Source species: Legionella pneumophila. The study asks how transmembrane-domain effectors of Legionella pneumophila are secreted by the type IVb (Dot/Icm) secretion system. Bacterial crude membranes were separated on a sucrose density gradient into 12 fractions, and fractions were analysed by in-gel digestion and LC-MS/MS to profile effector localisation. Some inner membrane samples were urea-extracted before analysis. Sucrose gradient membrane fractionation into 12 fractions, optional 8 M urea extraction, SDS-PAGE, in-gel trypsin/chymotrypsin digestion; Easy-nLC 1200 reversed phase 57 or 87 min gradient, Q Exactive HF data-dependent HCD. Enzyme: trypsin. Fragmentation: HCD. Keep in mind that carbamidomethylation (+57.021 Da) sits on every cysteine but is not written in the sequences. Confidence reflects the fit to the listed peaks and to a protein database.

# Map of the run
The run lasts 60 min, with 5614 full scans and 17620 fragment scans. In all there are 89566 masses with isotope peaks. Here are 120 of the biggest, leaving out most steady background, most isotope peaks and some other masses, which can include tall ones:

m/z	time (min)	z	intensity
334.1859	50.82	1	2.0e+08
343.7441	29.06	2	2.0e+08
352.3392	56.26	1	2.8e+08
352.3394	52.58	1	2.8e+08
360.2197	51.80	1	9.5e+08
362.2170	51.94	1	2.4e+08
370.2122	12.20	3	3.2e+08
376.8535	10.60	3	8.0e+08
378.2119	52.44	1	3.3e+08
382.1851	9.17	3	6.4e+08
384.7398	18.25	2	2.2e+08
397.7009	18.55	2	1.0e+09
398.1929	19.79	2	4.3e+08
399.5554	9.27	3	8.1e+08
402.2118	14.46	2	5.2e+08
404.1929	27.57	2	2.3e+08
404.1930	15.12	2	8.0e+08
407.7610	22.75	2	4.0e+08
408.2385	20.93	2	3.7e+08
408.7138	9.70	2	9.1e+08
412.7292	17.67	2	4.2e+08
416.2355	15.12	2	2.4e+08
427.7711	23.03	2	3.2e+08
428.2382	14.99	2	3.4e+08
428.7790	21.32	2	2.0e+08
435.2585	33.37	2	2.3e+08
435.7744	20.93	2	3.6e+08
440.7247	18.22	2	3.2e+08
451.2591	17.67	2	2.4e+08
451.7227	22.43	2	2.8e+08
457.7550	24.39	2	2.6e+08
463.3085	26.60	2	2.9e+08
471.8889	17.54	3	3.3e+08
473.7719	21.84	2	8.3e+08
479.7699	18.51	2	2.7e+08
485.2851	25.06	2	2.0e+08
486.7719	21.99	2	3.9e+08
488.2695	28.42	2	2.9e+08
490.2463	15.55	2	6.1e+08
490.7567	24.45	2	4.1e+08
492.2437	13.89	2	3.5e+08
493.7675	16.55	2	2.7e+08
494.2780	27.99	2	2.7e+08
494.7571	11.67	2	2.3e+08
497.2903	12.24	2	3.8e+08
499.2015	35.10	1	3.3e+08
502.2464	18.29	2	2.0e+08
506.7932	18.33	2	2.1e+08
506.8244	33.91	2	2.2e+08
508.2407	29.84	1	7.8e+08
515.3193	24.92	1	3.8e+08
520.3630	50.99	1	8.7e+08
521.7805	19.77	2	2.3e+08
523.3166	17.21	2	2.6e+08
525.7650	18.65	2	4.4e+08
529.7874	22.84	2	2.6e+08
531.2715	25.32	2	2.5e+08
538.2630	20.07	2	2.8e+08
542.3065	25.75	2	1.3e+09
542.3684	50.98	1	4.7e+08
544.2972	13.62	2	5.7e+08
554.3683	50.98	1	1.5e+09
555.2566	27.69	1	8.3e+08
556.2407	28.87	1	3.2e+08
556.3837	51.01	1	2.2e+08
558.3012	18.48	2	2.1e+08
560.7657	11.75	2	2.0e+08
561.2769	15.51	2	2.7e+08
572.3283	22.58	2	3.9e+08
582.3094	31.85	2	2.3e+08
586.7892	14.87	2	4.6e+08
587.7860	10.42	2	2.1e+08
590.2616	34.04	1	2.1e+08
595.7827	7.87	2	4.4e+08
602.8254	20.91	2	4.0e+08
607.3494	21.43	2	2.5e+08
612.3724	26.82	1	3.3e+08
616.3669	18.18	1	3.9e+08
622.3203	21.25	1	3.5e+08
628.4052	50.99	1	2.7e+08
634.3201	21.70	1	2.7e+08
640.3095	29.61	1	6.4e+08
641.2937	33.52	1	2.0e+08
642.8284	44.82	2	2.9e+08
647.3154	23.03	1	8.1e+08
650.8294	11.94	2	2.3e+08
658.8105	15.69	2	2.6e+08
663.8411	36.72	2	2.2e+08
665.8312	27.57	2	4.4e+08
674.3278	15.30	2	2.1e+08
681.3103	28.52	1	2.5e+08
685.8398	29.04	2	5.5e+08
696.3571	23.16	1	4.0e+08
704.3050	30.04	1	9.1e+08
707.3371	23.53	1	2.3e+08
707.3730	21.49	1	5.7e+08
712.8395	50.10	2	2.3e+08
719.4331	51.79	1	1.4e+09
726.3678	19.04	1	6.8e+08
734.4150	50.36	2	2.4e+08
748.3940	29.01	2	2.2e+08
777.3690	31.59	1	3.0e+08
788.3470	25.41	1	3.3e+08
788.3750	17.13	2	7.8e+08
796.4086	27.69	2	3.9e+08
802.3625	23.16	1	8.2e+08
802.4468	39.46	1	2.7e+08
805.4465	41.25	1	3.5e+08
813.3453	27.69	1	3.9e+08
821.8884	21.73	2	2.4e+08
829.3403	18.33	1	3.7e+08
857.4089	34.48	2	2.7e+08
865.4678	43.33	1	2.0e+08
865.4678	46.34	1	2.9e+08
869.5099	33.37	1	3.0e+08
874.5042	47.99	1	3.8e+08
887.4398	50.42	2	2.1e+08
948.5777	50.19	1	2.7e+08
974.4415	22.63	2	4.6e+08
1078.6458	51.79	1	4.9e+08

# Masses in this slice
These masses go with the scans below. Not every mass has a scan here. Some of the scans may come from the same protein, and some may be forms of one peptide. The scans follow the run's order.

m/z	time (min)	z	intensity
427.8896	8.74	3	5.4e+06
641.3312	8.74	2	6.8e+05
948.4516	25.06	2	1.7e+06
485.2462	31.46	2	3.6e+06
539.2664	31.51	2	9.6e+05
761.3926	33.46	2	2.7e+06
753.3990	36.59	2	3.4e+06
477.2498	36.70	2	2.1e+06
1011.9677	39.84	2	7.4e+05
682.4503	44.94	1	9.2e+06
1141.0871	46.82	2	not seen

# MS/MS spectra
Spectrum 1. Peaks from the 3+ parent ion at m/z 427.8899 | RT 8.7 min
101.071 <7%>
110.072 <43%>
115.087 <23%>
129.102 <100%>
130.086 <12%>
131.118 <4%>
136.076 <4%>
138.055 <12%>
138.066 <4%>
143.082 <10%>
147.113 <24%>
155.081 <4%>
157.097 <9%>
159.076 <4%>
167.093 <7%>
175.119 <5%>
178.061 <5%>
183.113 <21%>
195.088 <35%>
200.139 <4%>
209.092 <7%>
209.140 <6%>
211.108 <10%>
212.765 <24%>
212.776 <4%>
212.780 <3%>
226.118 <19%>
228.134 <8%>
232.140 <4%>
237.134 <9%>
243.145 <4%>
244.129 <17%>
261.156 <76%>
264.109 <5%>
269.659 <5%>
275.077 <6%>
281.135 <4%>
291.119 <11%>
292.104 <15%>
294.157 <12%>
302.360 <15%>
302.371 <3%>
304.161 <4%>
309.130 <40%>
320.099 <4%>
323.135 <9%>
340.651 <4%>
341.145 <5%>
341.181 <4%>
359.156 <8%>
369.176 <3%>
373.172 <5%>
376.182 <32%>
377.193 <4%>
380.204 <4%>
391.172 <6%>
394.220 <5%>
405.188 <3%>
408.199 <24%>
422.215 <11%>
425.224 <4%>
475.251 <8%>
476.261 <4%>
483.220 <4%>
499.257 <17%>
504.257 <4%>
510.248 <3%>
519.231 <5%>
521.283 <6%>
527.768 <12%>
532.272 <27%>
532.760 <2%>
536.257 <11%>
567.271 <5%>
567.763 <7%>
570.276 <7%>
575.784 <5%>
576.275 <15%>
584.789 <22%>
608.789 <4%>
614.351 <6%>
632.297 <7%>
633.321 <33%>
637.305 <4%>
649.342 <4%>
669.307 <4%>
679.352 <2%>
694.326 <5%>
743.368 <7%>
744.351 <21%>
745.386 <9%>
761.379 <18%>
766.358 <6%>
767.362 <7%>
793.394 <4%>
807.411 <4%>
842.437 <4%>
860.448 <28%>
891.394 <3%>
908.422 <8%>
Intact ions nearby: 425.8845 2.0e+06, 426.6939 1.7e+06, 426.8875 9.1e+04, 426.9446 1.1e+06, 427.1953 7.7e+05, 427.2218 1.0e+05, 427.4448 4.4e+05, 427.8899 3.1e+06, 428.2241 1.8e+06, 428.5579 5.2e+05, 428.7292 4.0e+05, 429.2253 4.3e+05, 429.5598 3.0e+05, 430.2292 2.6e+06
Best candidate: LNGHVQTGVDNK (prob. 99%)
Assignments: 147.11 = y1, 261.16 = y2, 376.18 = y3, 475.25 = y4, 532.27 = y5, 633.32 = y6, 761.38 = y7, 860.45 = y8, 499.26 = y9^2, 527.77 = y10^2, 584.79 = y11^2, 228.13 = b2, 422.22 = b4, 521.28 = b5, 649.34 = b6, 807.41 = b8, 129.10 = y1-H2O, 130.09 = y1-NH3, 243.15 = y2-H2O, 244.13 = y2-NH3, 359.16 = y3-NH3, 743.37 = y7-H2O, 744.35 = y7-NH3, 842.44 = y8-H2O, 575.78 = y11-H2O^2, 576.28 = y11-NH3^2, 211.11 = b2-NH3, 405.19 = b4-NH3, 504.26 = b5-NH3, 200.14 = a2, 394.22 = a4, 157.10 = internal-GV, 159.08 = internal-TG, 167.09 = internal-GH-CO, 195.09 = internal-GH, 209.14 = internal-HV-CO, 237.13 = internal-HV, 294.16 = internal-GHV, 309.13 = internal-NGH, 373.17 = internal-TGVD, 408.20 = internal-NGHV, 101.07 = immonium Q, 110.07 = immonium H

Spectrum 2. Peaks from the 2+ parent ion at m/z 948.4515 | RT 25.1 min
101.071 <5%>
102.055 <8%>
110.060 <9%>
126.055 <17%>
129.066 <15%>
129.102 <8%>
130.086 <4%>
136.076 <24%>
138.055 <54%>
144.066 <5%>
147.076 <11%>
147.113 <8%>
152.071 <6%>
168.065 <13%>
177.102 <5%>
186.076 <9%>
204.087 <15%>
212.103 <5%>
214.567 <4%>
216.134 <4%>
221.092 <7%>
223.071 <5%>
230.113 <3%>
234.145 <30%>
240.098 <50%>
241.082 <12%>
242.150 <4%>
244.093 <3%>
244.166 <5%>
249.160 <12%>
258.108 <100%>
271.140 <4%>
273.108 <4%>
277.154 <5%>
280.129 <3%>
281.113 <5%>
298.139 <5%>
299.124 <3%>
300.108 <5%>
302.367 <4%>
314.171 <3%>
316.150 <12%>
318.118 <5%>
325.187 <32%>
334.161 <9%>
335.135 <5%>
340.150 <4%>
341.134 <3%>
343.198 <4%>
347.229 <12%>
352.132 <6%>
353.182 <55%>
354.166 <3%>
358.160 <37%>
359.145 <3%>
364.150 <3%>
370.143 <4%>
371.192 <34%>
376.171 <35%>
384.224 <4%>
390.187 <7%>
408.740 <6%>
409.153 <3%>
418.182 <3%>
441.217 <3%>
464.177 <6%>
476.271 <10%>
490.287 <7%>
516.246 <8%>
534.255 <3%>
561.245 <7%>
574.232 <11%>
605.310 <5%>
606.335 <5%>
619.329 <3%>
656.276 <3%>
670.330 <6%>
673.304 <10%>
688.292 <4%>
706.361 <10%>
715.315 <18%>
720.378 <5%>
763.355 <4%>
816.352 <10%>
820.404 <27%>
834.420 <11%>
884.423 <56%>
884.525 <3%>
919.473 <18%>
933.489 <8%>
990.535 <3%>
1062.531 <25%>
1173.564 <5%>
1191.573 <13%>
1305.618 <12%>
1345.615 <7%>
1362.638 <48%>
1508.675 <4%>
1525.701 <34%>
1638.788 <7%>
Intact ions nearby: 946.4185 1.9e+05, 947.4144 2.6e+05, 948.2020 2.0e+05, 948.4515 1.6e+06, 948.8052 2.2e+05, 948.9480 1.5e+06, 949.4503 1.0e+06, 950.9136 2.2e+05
Best candidate: EQIYGNEE(+14.02)VNTEEISK (prob. 80%)
Assignments: 147.11 = y1, 234.15 = y2, 347.23 = y3, 476.27 = y4, 605.31 = y5, 706.36 = y6, 820.40 = y7, 919.47 = y8, 1062.53 = y9, 1191.57 = y10, 1305.62 = y11, 1362.64 = y12, 1525.70 = y13, 763.36 = y13^2, 1638.79 = y14, 258.11 = b2, 371.19 = b3, 534.26 = b4, 129.10 = y1-H2O, 130.09 = y1-NH3, 216.13 = y2-H2O, 1173.56 = y10-H2O, 1345.62 = y12-NH3, 673.30 = y12-NH3^2, 1508.68 = y13-NH3, 240.10 = b2-H2O, 241.08 = b2-NH3, 353.18 = b3-H2O, 354.17 = b3-NH3, 516.25 = b4-H2O, 688.29 = b6-NH3, 816.35 = b7-H2O, 102.06 = a1, 230.11 = a2, 343.20 = a3, 221.09 = internal-YG, 242.15 = internal-QI, 244.09 = internal-NE, 249.16 = internal-IY-CO, 273.11 = internal-EE(+14.02), 277.15 = internal-IY, 335.14 = internal-YGN, 464.18 = internal-YGNE, 101.07 = immonium Q, 136.08 = immonium Y

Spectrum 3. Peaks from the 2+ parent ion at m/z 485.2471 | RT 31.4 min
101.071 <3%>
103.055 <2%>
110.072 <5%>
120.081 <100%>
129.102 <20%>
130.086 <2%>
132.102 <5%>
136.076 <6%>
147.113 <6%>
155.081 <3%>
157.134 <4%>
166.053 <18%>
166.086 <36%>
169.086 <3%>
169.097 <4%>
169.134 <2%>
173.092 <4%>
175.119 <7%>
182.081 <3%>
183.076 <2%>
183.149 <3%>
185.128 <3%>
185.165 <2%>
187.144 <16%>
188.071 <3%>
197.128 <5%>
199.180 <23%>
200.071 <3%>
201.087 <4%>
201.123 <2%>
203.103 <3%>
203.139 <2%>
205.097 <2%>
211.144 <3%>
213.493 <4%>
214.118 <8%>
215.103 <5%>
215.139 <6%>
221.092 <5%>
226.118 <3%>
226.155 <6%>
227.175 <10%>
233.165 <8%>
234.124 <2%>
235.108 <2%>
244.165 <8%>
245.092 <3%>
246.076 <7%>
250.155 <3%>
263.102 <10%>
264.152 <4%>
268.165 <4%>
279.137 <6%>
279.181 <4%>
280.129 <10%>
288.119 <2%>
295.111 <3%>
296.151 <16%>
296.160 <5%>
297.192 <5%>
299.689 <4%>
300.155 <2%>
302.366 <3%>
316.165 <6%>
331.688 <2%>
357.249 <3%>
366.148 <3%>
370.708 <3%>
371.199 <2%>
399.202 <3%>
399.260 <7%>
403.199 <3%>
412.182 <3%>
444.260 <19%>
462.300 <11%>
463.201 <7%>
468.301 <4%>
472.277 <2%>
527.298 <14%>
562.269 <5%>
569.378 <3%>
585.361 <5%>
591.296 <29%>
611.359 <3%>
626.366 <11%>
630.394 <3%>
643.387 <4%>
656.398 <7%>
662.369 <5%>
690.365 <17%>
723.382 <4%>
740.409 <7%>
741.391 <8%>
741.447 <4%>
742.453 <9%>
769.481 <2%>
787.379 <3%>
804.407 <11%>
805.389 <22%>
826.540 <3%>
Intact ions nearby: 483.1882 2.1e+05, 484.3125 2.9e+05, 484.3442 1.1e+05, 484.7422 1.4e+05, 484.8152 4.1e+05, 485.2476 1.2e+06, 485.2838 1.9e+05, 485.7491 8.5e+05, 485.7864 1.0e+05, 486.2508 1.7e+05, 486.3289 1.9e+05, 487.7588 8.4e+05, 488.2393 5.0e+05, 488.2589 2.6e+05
Best candidate: KPAFM(+15.99)VNF (prob. 99%)
Assignments: 166.09 = y1, 280.13 = y2, 226.16 = b2, 297.19 = b3, 444.26 = b4, 591.30 = b5, 296.15 = b5^2, 690.37 = b6, 804.41 = b7, 263.10 = y2-NH3, 279.18 = b3-H2O, 214.12 = b4-NH3^2, 527.30 = b5-CH4SO, 626.37 = b6-CH4SO, 740.41 = b7-CH4SO, 787.38 = b7-NH3, 662.37 = a6, 316.17 = internal-PAF, 366.15 = internal-AFM(+15.99), 463.20 = internal-PAFM(+15.99), 562.27 = internal-PAFM(+15.99)V, 120.08 = immonium F

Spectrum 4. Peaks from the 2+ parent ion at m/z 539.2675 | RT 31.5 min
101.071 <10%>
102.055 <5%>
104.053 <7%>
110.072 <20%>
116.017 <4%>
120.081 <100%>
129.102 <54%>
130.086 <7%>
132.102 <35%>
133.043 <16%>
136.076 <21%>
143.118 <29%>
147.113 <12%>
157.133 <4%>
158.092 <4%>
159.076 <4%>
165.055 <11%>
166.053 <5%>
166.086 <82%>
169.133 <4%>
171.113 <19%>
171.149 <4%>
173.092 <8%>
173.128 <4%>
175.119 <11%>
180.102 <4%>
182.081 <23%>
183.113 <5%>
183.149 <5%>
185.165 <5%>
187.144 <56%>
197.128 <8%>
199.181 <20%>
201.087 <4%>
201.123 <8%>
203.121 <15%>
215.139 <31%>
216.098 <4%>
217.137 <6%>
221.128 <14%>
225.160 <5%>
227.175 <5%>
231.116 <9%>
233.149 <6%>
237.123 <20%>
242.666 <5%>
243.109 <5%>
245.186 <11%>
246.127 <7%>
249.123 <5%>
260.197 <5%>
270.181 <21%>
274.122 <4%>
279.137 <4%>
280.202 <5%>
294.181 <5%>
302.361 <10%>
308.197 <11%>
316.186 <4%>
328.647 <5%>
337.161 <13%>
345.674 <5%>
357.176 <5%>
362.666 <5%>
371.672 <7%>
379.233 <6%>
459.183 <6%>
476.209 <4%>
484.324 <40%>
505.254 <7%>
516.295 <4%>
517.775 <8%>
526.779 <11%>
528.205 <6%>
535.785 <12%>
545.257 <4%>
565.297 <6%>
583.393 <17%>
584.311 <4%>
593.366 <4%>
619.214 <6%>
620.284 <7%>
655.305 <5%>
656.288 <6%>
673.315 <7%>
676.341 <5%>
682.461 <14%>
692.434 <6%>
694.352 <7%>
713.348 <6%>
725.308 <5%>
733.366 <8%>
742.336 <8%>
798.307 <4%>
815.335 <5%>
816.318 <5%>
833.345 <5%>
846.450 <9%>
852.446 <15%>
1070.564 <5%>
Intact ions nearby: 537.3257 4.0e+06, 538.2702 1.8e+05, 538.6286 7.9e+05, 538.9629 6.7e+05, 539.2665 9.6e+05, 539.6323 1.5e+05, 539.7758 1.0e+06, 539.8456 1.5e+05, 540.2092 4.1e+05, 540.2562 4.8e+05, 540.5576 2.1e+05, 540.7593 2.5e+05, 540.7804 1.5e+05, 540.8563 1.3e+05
Best candidate: TLTDNQCLL (prob. 90%)
Assignments: 132.10 = y1, 245.19 = y2, 215.14 = b2, 316.19 = b3, 545.26 = b5, 673.32 = b6, 833.35 = b7, 227.18 = y2-H2O, 197.13 = b2-H2O, 655.31 = b6-H2O, 656.29 = b6-NH3, 815.34 = b7-H2O, 816.32 = b7-NH3, 187.14 = a2, 101.07 = immonium Q, 133.04 = immonium C(cam)

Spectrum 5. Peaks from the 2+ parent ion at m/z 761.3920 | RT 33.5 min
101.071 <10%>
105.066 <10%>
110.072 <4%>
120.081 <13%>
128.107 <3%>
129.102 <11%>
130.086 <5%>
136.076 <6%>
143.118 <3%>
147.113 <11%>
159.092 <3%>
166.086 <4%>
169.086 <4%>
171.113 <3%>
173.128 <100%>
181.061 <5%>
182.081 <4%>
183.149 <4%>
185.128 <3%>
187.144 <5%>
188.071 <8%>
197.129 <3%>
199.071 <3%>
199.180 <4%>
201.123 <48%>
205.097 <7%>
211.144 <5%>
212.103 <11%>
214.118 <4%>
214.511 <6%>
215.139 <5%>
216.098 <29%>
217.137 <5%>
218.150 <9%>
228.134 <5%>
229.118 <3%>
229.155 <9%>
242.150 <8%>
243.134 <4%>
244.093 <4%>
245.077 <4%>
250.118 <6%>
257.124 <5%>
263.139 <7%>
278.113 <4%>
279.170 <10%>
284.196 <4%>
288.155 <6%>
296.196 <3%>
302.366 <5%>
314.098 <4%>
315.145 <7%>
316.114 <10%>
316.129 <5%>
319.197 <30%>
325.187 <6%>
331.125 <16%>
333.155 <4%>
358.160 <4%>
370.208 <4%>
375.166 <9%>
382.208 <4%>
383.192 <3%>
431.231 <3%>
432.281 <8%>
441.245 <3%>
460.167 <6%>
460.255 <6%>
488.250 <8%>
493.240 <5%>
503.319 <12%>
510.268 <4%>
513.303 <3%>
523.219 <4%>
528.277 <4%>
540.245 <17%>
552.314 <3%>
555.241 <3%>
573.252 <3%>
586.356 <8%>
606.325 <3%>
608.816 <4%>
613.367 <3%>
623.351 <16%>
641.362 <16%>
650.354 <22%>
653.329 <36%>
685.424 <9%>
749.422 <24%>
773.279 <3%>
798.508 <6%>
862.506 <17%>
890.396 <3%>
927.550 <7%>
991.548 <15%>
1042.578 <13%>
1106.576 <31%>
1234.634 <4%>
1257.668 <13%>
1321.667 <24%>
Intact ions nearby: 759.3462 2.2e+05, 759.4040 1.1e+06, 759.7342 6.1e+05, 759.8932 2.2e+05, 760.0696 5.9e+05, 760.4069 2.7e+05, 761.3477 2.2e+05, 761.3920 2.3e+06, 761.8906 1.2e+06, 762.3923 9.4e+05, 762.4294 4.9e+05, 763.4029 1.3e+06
Best candidate: TVSQDELVM(+15.99)AITAK (prob. 90%)
Assignments: 147.11 = y1, 218.15 = y2, 319.20 = y3, 432.28 = y4, 503.32 = y5, 650.35 = y6, 749.42 = y7, 862.51 = y8, 991.55 = y9, 1106.58 = y10, 1234.63 = y11, 1321.67 = y12, 201.12 = b2, 288.16 = b3, 129.10 = y1-H2O, 130.09 = y1-NH3, 586.36 = y6-CH4SO, 685.42 = y7-CH4SO, 798.51 = y8-CH4SO, 927.55 = y9-CH4SO, 1042.58 = y10-CH4SO, 608.82 = y11-H2O^2, 1257.67 = y12-CH4SO, 173.13 = a2, 185.13 = internal-AI, 187.14 = internal-IT-CO, 197.13 = internal-IT-H2O, 215.14 = internal-IT, 216.10 = internal-SQ, 243.13 = internal-EL, 244.09 = internal-QD, 245.08 = internal-DE, 331.13 = internal-SQD, 358.16 = internal-DEL, 431.23 = internal-LVM(+15.99)A, 460.17 = internal-SQDE, 101.07 = immonium Q

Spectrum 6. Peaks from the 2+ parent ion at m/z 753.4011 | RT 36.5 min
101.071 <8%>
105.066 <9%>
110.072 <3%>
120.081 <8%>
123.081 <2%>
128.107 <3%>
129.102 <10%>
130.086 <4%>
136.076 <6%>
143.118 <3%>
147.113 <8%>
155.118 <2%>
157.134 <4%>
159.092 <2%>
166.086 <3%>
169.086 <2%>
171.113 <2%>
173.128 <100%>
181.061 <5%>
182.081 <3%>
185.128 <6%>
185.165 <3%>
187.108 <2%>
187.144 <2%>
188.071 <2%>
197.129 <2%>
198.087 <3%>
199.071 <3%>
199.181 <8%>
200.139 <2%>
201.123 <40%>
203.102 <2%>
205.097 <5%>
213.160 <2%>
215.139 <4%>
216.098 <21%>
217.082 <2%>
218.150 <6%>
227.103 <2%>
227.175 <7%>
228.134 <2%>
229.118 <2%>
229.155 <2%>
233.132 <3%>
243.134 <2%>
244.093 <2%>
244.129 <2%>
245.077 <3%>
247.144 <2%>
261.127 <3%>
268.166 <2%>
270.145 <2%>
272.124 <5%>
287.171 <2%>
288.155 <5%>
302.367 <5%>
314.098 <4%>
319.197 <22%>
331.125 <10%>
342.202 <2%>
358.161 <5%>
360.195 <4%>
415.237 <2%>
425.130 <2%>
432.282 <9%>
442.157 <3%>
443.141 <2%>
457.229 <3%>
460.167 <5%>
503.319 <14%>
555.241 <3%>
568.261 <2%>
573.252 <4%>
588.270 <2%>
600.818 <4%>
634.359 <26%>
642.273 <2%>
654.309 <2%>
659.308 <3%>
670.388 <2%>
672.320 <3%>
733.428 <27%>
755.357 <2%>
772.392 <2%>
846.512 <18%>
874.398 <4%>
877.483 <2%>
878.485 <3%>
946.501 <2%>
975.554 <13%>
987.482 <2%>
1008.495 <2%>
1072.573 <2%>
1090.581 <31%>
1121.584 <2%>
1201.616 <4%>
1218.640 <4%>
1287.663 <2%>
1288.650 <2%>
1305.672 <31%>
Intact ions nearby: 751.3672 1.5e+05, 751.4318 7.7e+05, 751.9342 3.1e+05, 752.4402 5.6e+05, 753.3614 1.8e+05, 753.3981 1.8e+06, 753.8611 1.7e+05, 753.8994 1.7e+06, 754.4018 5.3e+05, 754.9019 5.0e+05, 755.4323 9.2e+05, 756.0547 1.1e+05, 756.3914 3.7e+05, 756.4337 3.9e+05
Compared with scan 5, this peptide measures about 15.98 Da lighter. Recurring here: scan 5's b2, b3, y1, y2, y3, y4 and y5. Shifted by that mass: scan 5's y6 to 634.36, y7 to 733.43, y8 to 846.51, y9 to 975.55, y10 to 1090.58.
Best candidate: TVSQDELVMAITAK (prob. 99%)
Assignments: 147.11 = y1, 218.15 = y2, 319.20 = y3, 432.28 = y4, 503.32 = y5, 634.36 = y6, 733.43 = y7, 846.51 = y8, 975.55 = y9, 1090.58 = y10, 1218.64 = y11, 1305.67 = y12, 201.12 = b2, 288.16 = b3, 1288.65 = b12, 129.10 = y1-H2O, 130.09 = y1-NH3, 200.14 = y2-H2O, 1072.57 = y10-H2O, 1201.62 = y11-NH3, 600.82 = y11-H2O^2, 1287.66 = y12-H2O, 270.15 = b3-H2O, 642.27 = b6-H2O, 755.36 = b7-H2O, 173.13 = a2, 157.13 = internal-AI-CO, 185.13 = internal-AI, 185.17 = internal-LV-CO, 187.11 = internal-VS, 187.14 = internal-IT-CO, 197.13 = internal-IT-H2O, 198.09 = internal-SQ-H2O, 213.16 = internal-LV, 215.14 = internal-IT, 216.10 = internal-SQ, 217.08 = internal-DE-CO, 243.13 = internal-EL, 244.09 = internal-QD, 245.08 = internal-DE, 331.13 = internal-SQD, 342.20 = internal-ELV, 358.16 = internal-DEL, 415.24 = internal-LVMA, 457.23 = internal-DELV, 460.17 = internal-SQDE, 101.07 = immonium Q

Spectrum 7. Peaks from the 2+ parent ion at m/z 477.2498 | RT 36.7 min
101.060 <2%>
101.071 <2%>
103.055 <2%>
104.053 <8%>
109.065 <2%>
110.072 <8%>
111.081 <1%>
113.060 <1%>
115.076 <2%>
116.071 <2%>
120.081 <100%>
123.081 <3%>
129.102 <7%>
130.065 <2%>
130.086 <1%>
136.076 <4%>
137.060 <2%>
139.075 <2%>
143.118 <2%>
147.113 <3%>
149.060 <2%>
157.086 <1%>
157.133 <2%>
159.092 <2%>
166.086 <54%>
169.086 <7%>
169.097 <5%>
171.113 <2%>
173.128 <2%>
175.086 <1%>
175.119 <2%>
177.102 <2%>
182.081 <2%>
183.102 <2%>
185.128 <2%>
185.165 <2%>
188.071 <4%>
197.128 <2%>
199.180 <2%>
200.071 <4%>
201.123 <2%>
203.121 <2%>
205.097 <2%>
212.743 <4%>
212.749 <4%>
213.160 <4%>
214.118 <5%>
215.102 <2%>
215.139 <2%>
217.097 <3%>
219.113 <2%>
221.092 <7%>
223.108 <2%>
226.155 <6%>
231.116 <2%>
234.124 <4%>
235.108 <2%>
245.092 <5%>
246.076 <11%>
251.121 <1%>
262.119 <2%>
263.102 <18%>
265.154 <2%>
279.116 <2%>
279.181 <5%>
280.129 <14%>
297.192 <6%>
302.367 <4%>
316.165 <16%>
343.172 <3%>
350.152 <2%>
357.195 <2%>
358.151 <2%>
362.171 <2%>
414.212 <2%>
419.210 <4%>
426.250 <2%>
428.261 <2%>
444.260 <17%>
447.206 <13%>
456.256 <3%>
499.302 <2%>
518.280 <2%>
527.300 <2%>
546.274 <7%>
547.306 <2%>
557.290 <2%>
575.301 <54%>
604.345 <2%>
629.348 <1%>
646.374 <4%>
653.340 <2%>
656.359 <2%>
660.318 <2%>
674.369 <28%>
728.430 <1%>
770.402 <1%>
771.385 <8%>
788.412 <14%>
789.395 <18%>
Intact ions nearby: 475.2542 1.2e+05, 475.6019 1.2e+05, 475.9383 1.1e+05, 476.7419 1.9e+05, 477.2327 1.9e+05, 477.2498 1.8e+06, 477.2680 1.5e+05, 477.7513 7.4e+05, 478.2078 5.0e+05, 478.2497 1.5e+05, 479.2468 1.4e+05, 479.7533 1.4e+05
Compared with scan 3, this peptide measures about 15.99 Da lighter. Shared peaks include that scan's b2, b3, b4, y1 and y2. Moved by the same mass: scan 3's b5 to 575.30, b6 to 674.37, b7 to 788.41.
Best candidate: KPAFMVNF (prob. 99%)
Assignments: 166.09 = y1, 280.13 = y2, 226.16 = b2, 297.19 = b3, 444.26 = b4, 575.30 = b5, 674.37 = b6, 788.41 = b7, 262.12 = y2-H2O, 263.10 = y2-NH3, 362.17 = y3-NH3, 279.18 = b3-H2O, 426.25 = b4-H2O, 214.12 = b4-NH3^2, 557.29 = b5-H2O, 656.36 = b6-H2O, 770.40 = b7-H2O, 771.39 = b7-NH3, 547.31 = a5, 646.37 = a6, 169.10 = internal-PA, 203.12 = internal-MV-CO, 219.11 = internal-AF, 231.12 = internal-MV, 251.12 = internal-FM-CO, 279.12 = internal-FM, 316.17 = internal-PAF, 350.15 = internal-AFM, 447.21 = internal-PAFM, 546.27 = internal-PAFMV, 660.32 = internal-PAFMVN, 104.05 = immonium M, 120.08 = immonium F

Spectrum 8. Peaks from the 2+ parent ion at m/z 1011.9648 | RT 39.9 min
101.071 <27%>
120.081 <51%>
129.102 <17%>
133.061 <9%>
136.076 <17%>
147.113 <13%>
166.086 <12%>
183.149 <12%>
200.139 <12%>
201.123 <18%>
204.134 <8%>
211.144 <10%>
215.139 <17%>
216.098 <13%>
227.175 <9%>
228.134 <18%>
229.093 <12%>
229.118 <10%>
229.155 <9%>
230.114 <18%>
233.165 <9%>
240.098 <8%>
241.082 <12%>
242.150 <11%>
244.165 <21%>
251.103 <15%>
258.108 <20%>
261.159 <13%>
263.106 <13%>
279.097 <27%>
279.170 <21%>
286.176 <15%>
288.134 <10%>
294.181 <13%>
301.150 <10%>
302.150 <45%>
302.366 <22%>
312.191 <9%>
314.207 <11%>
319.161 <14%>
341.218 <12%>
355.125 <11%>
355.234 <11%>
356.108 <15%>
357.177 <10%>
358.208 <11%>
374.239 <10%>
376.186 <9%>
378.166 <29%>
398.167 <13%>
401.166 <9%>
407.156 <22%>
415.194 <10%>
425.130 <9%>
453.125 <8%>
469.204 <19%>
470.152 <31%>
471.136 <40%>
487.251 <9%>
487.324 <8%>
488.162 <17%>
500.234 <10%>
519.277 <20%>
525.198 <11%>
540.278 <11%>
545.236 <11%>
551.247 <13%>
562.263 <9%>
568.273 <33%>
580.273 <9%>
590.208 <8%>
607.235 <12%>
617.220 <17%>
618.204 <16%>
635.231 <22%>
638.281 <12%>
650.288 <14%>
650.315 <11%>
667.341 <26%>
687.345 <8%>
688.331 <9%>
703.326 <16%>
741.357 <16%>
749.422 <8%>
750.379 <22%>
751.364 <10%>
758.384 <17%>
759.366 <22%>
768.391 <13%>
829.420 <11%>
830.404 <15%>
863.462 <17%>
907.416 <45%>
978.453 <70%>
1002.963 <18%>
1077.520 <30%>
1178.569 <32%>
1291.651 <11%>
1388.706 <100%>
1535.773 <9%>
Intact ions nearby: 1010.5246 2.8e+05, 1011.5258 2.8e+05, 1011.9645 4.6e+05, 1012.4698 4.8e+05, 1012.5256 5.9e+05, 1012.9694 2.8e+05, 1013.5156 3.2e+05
Best candidate: QEDDFPLTVAGFSEENPK (prob. 99%)
Assignments: 147.11 = y1, 244.17 = y2, 358.21 = y3, 487.25 = y4, 703.33 = y6, 907.42 = y8, 978.45 = y9, 1077.52 = y10, 1178.57 = y11, 1291.65 = y12, 1388.71 = y13, 1535.77 = y14, 768.39 = y14^2, 258.11 = b2, 488.16 = b4, 635.23 = b5, 129.10 = y1-H2O, 240.10 = b2-H2O, 241.08 = b2-NH3, 355.13 = b3-H2O, 356.11 = b3-NH3, 470.15 = b4-H2O, 471.14 = b4-NH3, 617.22 = b5-H2O, 618.20 = b5-NH3, 101.07 = a1, 230.11 = a2, 607.24 = a5, 1002.96 = precursor-H2O^2, 183.15 = internal-PL-CO, 201.12 = internal-TV, 211.14 = internal-PL, 215.14 = internal-LT, 228.13 = internal-VAG, 294.18 = internal-PLT-H2O, 312.19 = internal-PLT, 314.21 = internal-LTV, 120.08 = immonium F

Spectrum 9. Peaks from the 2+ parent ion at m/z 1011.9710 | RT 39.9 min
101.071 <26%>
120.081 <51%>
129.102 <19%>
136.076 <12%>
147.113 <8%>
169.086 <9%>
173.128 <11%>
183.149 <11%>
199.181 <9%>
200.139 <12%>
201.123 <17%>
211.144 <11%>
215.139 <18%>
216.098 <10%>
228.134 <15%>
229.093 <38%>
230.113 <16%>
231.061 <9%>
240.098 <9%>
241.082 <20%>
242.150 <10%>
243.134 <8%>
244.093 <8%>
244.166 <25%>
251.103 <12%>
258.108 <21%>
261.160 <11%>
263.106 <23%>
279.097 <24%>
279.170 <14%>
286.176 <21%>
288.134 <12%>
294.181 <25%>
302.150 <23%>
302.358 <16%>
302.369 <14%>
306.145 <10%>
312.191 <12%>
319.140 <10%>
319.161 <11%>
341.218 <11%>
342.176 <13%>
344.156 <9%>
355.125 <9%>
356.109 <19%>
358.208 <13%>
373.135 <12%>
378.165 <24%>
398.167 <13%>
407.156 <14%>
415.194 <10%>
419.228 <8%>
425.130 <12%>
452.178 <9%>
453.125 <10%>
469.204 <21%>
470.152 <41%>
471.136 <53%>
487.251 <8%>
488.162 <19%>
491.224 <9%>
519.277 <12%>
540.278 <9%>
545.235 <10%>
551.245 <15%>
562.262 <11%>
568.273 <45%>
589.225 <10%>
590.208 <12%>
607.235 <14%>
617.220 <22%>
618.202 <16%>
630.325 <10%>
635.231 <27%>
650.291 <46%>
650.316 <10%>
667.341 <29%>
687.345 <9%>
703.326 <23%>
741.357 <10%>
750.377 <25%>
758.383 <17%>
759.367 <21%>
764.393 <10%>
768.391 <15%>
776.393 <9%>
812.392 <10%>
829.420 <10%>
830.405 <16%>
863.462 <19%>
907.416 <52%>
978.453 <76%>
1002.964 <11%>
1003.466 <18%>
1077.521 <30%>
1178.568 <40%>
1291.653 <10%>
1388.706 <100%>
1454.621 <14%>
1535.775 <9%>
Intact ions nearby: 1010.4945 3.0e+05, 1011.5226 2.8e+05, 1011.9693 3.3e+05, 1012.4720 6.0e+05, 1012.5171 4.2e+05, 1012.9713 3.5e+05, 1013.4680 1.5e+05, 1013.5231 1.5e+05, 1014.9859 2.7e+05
The same precursor as scan 8 and at about the same time. Recurring here: scan 8's y8, y9, y10, y11, y12, y13, y14 and y14^2.
Best candidate: QEDDFPLTVAGFSEENPK (prob. 99%)
Assignments: 147.11 = y1, 244.17 = y2, 358.21 = y3, 487.25 = y4, 703.33 = y6, 907.42 = y8, 978.45 = y9, 1077.52 = y10, 1178.57 = y11, 1291.65 = y12, 1388.71 = y13, 1535.78 = y14, 768.39 = y14^2, 258.11 = b2, 373.14 = b3, 488.16 = b4, 635.23 = b5, 129.10 = y1-H2O, 240.10 = b2-H2O, 241.08 = b2-NH3, 355.13 = b3-H2O, 356.11 = b3-NH3, 470.15 = b4-H2O, 471.14 = b4-NH3, 617.22 = b5-H2O, 618.20 = b5-NH3, 101.07 = a1, 230.11 = a2, 607.24 = a5, 1002.96 = precursor-H2O^2, 173.13 = internal-TV-CO, 183.15 = internal-PL-CO, 201.12 = internal-TV, 211.14 = internal-PL, 215.14 = internal-LT, 216.10 = internal-EN-CO, 228.13 = internal-VAG, 231.06 = internal-DD, 244.09 = internal-EN, 294.18 = internal-PLT-H2O, 312.19 = internal-PLT, 120.08 = immonium F, 1003.47 = precursor-H2O^2 M+1

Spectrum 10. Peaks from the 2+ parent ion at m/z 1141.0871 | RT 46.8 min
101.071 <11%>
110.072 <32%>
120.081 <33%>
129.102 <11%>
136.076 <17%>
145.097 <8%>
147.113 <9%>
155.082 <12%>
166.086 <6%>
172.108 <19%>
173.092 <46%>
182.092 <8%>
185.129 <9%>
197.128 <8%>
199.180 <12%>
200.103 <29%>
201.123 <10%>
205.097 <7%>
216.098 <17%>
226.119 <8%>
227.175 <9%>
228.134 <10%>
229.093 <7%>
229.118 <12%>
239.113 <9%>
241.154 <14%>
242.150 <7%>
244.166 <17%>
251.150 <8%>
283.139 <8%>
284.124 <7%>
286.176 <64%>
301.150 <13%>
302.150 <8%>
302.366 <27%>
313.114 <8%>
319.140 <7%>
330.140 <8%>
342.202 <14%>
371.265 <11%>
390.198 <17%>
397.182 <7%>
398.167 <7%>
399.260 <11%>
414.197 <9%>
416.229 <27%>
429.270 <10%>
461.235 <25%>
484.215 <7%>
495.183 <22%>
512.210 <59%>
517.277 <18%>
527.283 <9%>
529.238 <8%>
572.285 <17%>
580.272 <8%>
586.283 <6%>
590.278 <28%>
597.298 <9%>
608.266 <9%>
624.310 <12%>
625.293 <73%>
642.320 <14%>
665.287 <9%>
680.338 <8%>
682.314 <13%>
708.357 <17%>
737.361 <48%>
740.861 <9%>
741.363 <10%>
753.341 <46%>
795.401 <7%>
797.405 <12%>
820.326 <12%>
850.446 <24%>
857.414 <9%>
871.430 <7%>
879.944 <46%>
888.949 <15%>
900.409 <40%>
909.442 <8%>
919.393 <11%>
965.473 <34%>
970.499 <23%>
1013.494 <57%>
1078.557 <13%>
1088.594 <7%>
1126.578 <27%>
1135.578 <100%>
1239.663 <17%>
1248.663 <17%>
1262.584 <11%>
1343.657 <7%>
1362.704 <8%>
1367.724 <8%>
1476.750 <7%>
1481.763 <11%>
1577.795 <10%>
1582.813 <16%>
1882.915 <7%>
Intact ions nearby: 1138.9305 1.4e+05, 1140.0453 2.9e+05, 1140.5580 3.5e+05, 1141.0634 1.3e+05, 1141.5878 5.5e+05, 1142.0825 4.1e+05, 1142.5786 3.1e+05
Best candidate: TALIDGQTNQLILFYEANEK (prob. 99%)
Assignments: 147.11 = y1, 390.20 = y3, 461.24 = y4, 590.28 = y5, 753.34 = y6, 900.41 = y7, 1013.49 = y8, 1126.58 = y9, 1239.66 = y10, 1367.72 = y11, 1481.76 = y12, 1582.81 = y13, 1882.92 = y16, 173.09 = b2, 286.18 = b3, 399.26 = b4, 129.10 = y1-H2O, 155.08 = b2-H2O, 145.10 = a2, 371.27 = a4, 342.20 = internal-LID, 414.20 = internal-IDGQ, 101.07 = immonium Q, 120.08 = immonium F, 136.08 = immonium Y

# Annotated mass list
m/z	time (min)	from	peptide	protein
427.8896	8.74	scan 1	LNGHVQTGVDNK	Uncharacterized protein (A0AAN5PHF9)
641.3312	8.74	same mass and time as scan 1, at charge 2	LNGHVQTGVDNK	Uncharacterized protein (A0AAN5PHF9)
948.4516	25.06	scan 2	EQIYGNEE(+14.02)VNTEEISK (uncertain)	DUF962 domain-containing protein (A0AAN5PJ60), if the peptide is right
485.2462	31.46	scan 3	KPAFM(+15.99)VNF	DUF962 domain-containing protein (A0AAN5PJ60)
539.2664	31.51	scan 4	TLTDNQCLL	Uncharacterized protein (A0AAN5PHF9)
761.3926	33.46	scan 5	TVSQDELVM(+15.99)AITAK	pilO
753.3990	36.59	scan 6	TVSQDELVMAITAK	pilO
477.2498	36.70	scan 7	KPAFMVNF	DUF962 domain-containing protein (A0AAN5PJ60)
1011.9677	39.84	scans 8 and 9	QEDDFPLTVAGFSEENPK	Uncharacterized protein (A0AAN5PHF9)
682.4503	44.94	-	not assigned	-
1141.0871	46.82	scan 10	TALIDGQTNQLILFYEANEK	Uncharacterized protein (A0AAN5PHF9)

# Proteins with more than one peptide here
- Scans 1, 4, 8, 9 and 10: 4 peptides of Uncharacterized protein (JBJ86_07855, A0AAN5PHF9). These scans cover residues 93-112, 182-193, 268-276 and 293-310 of its 335 residues.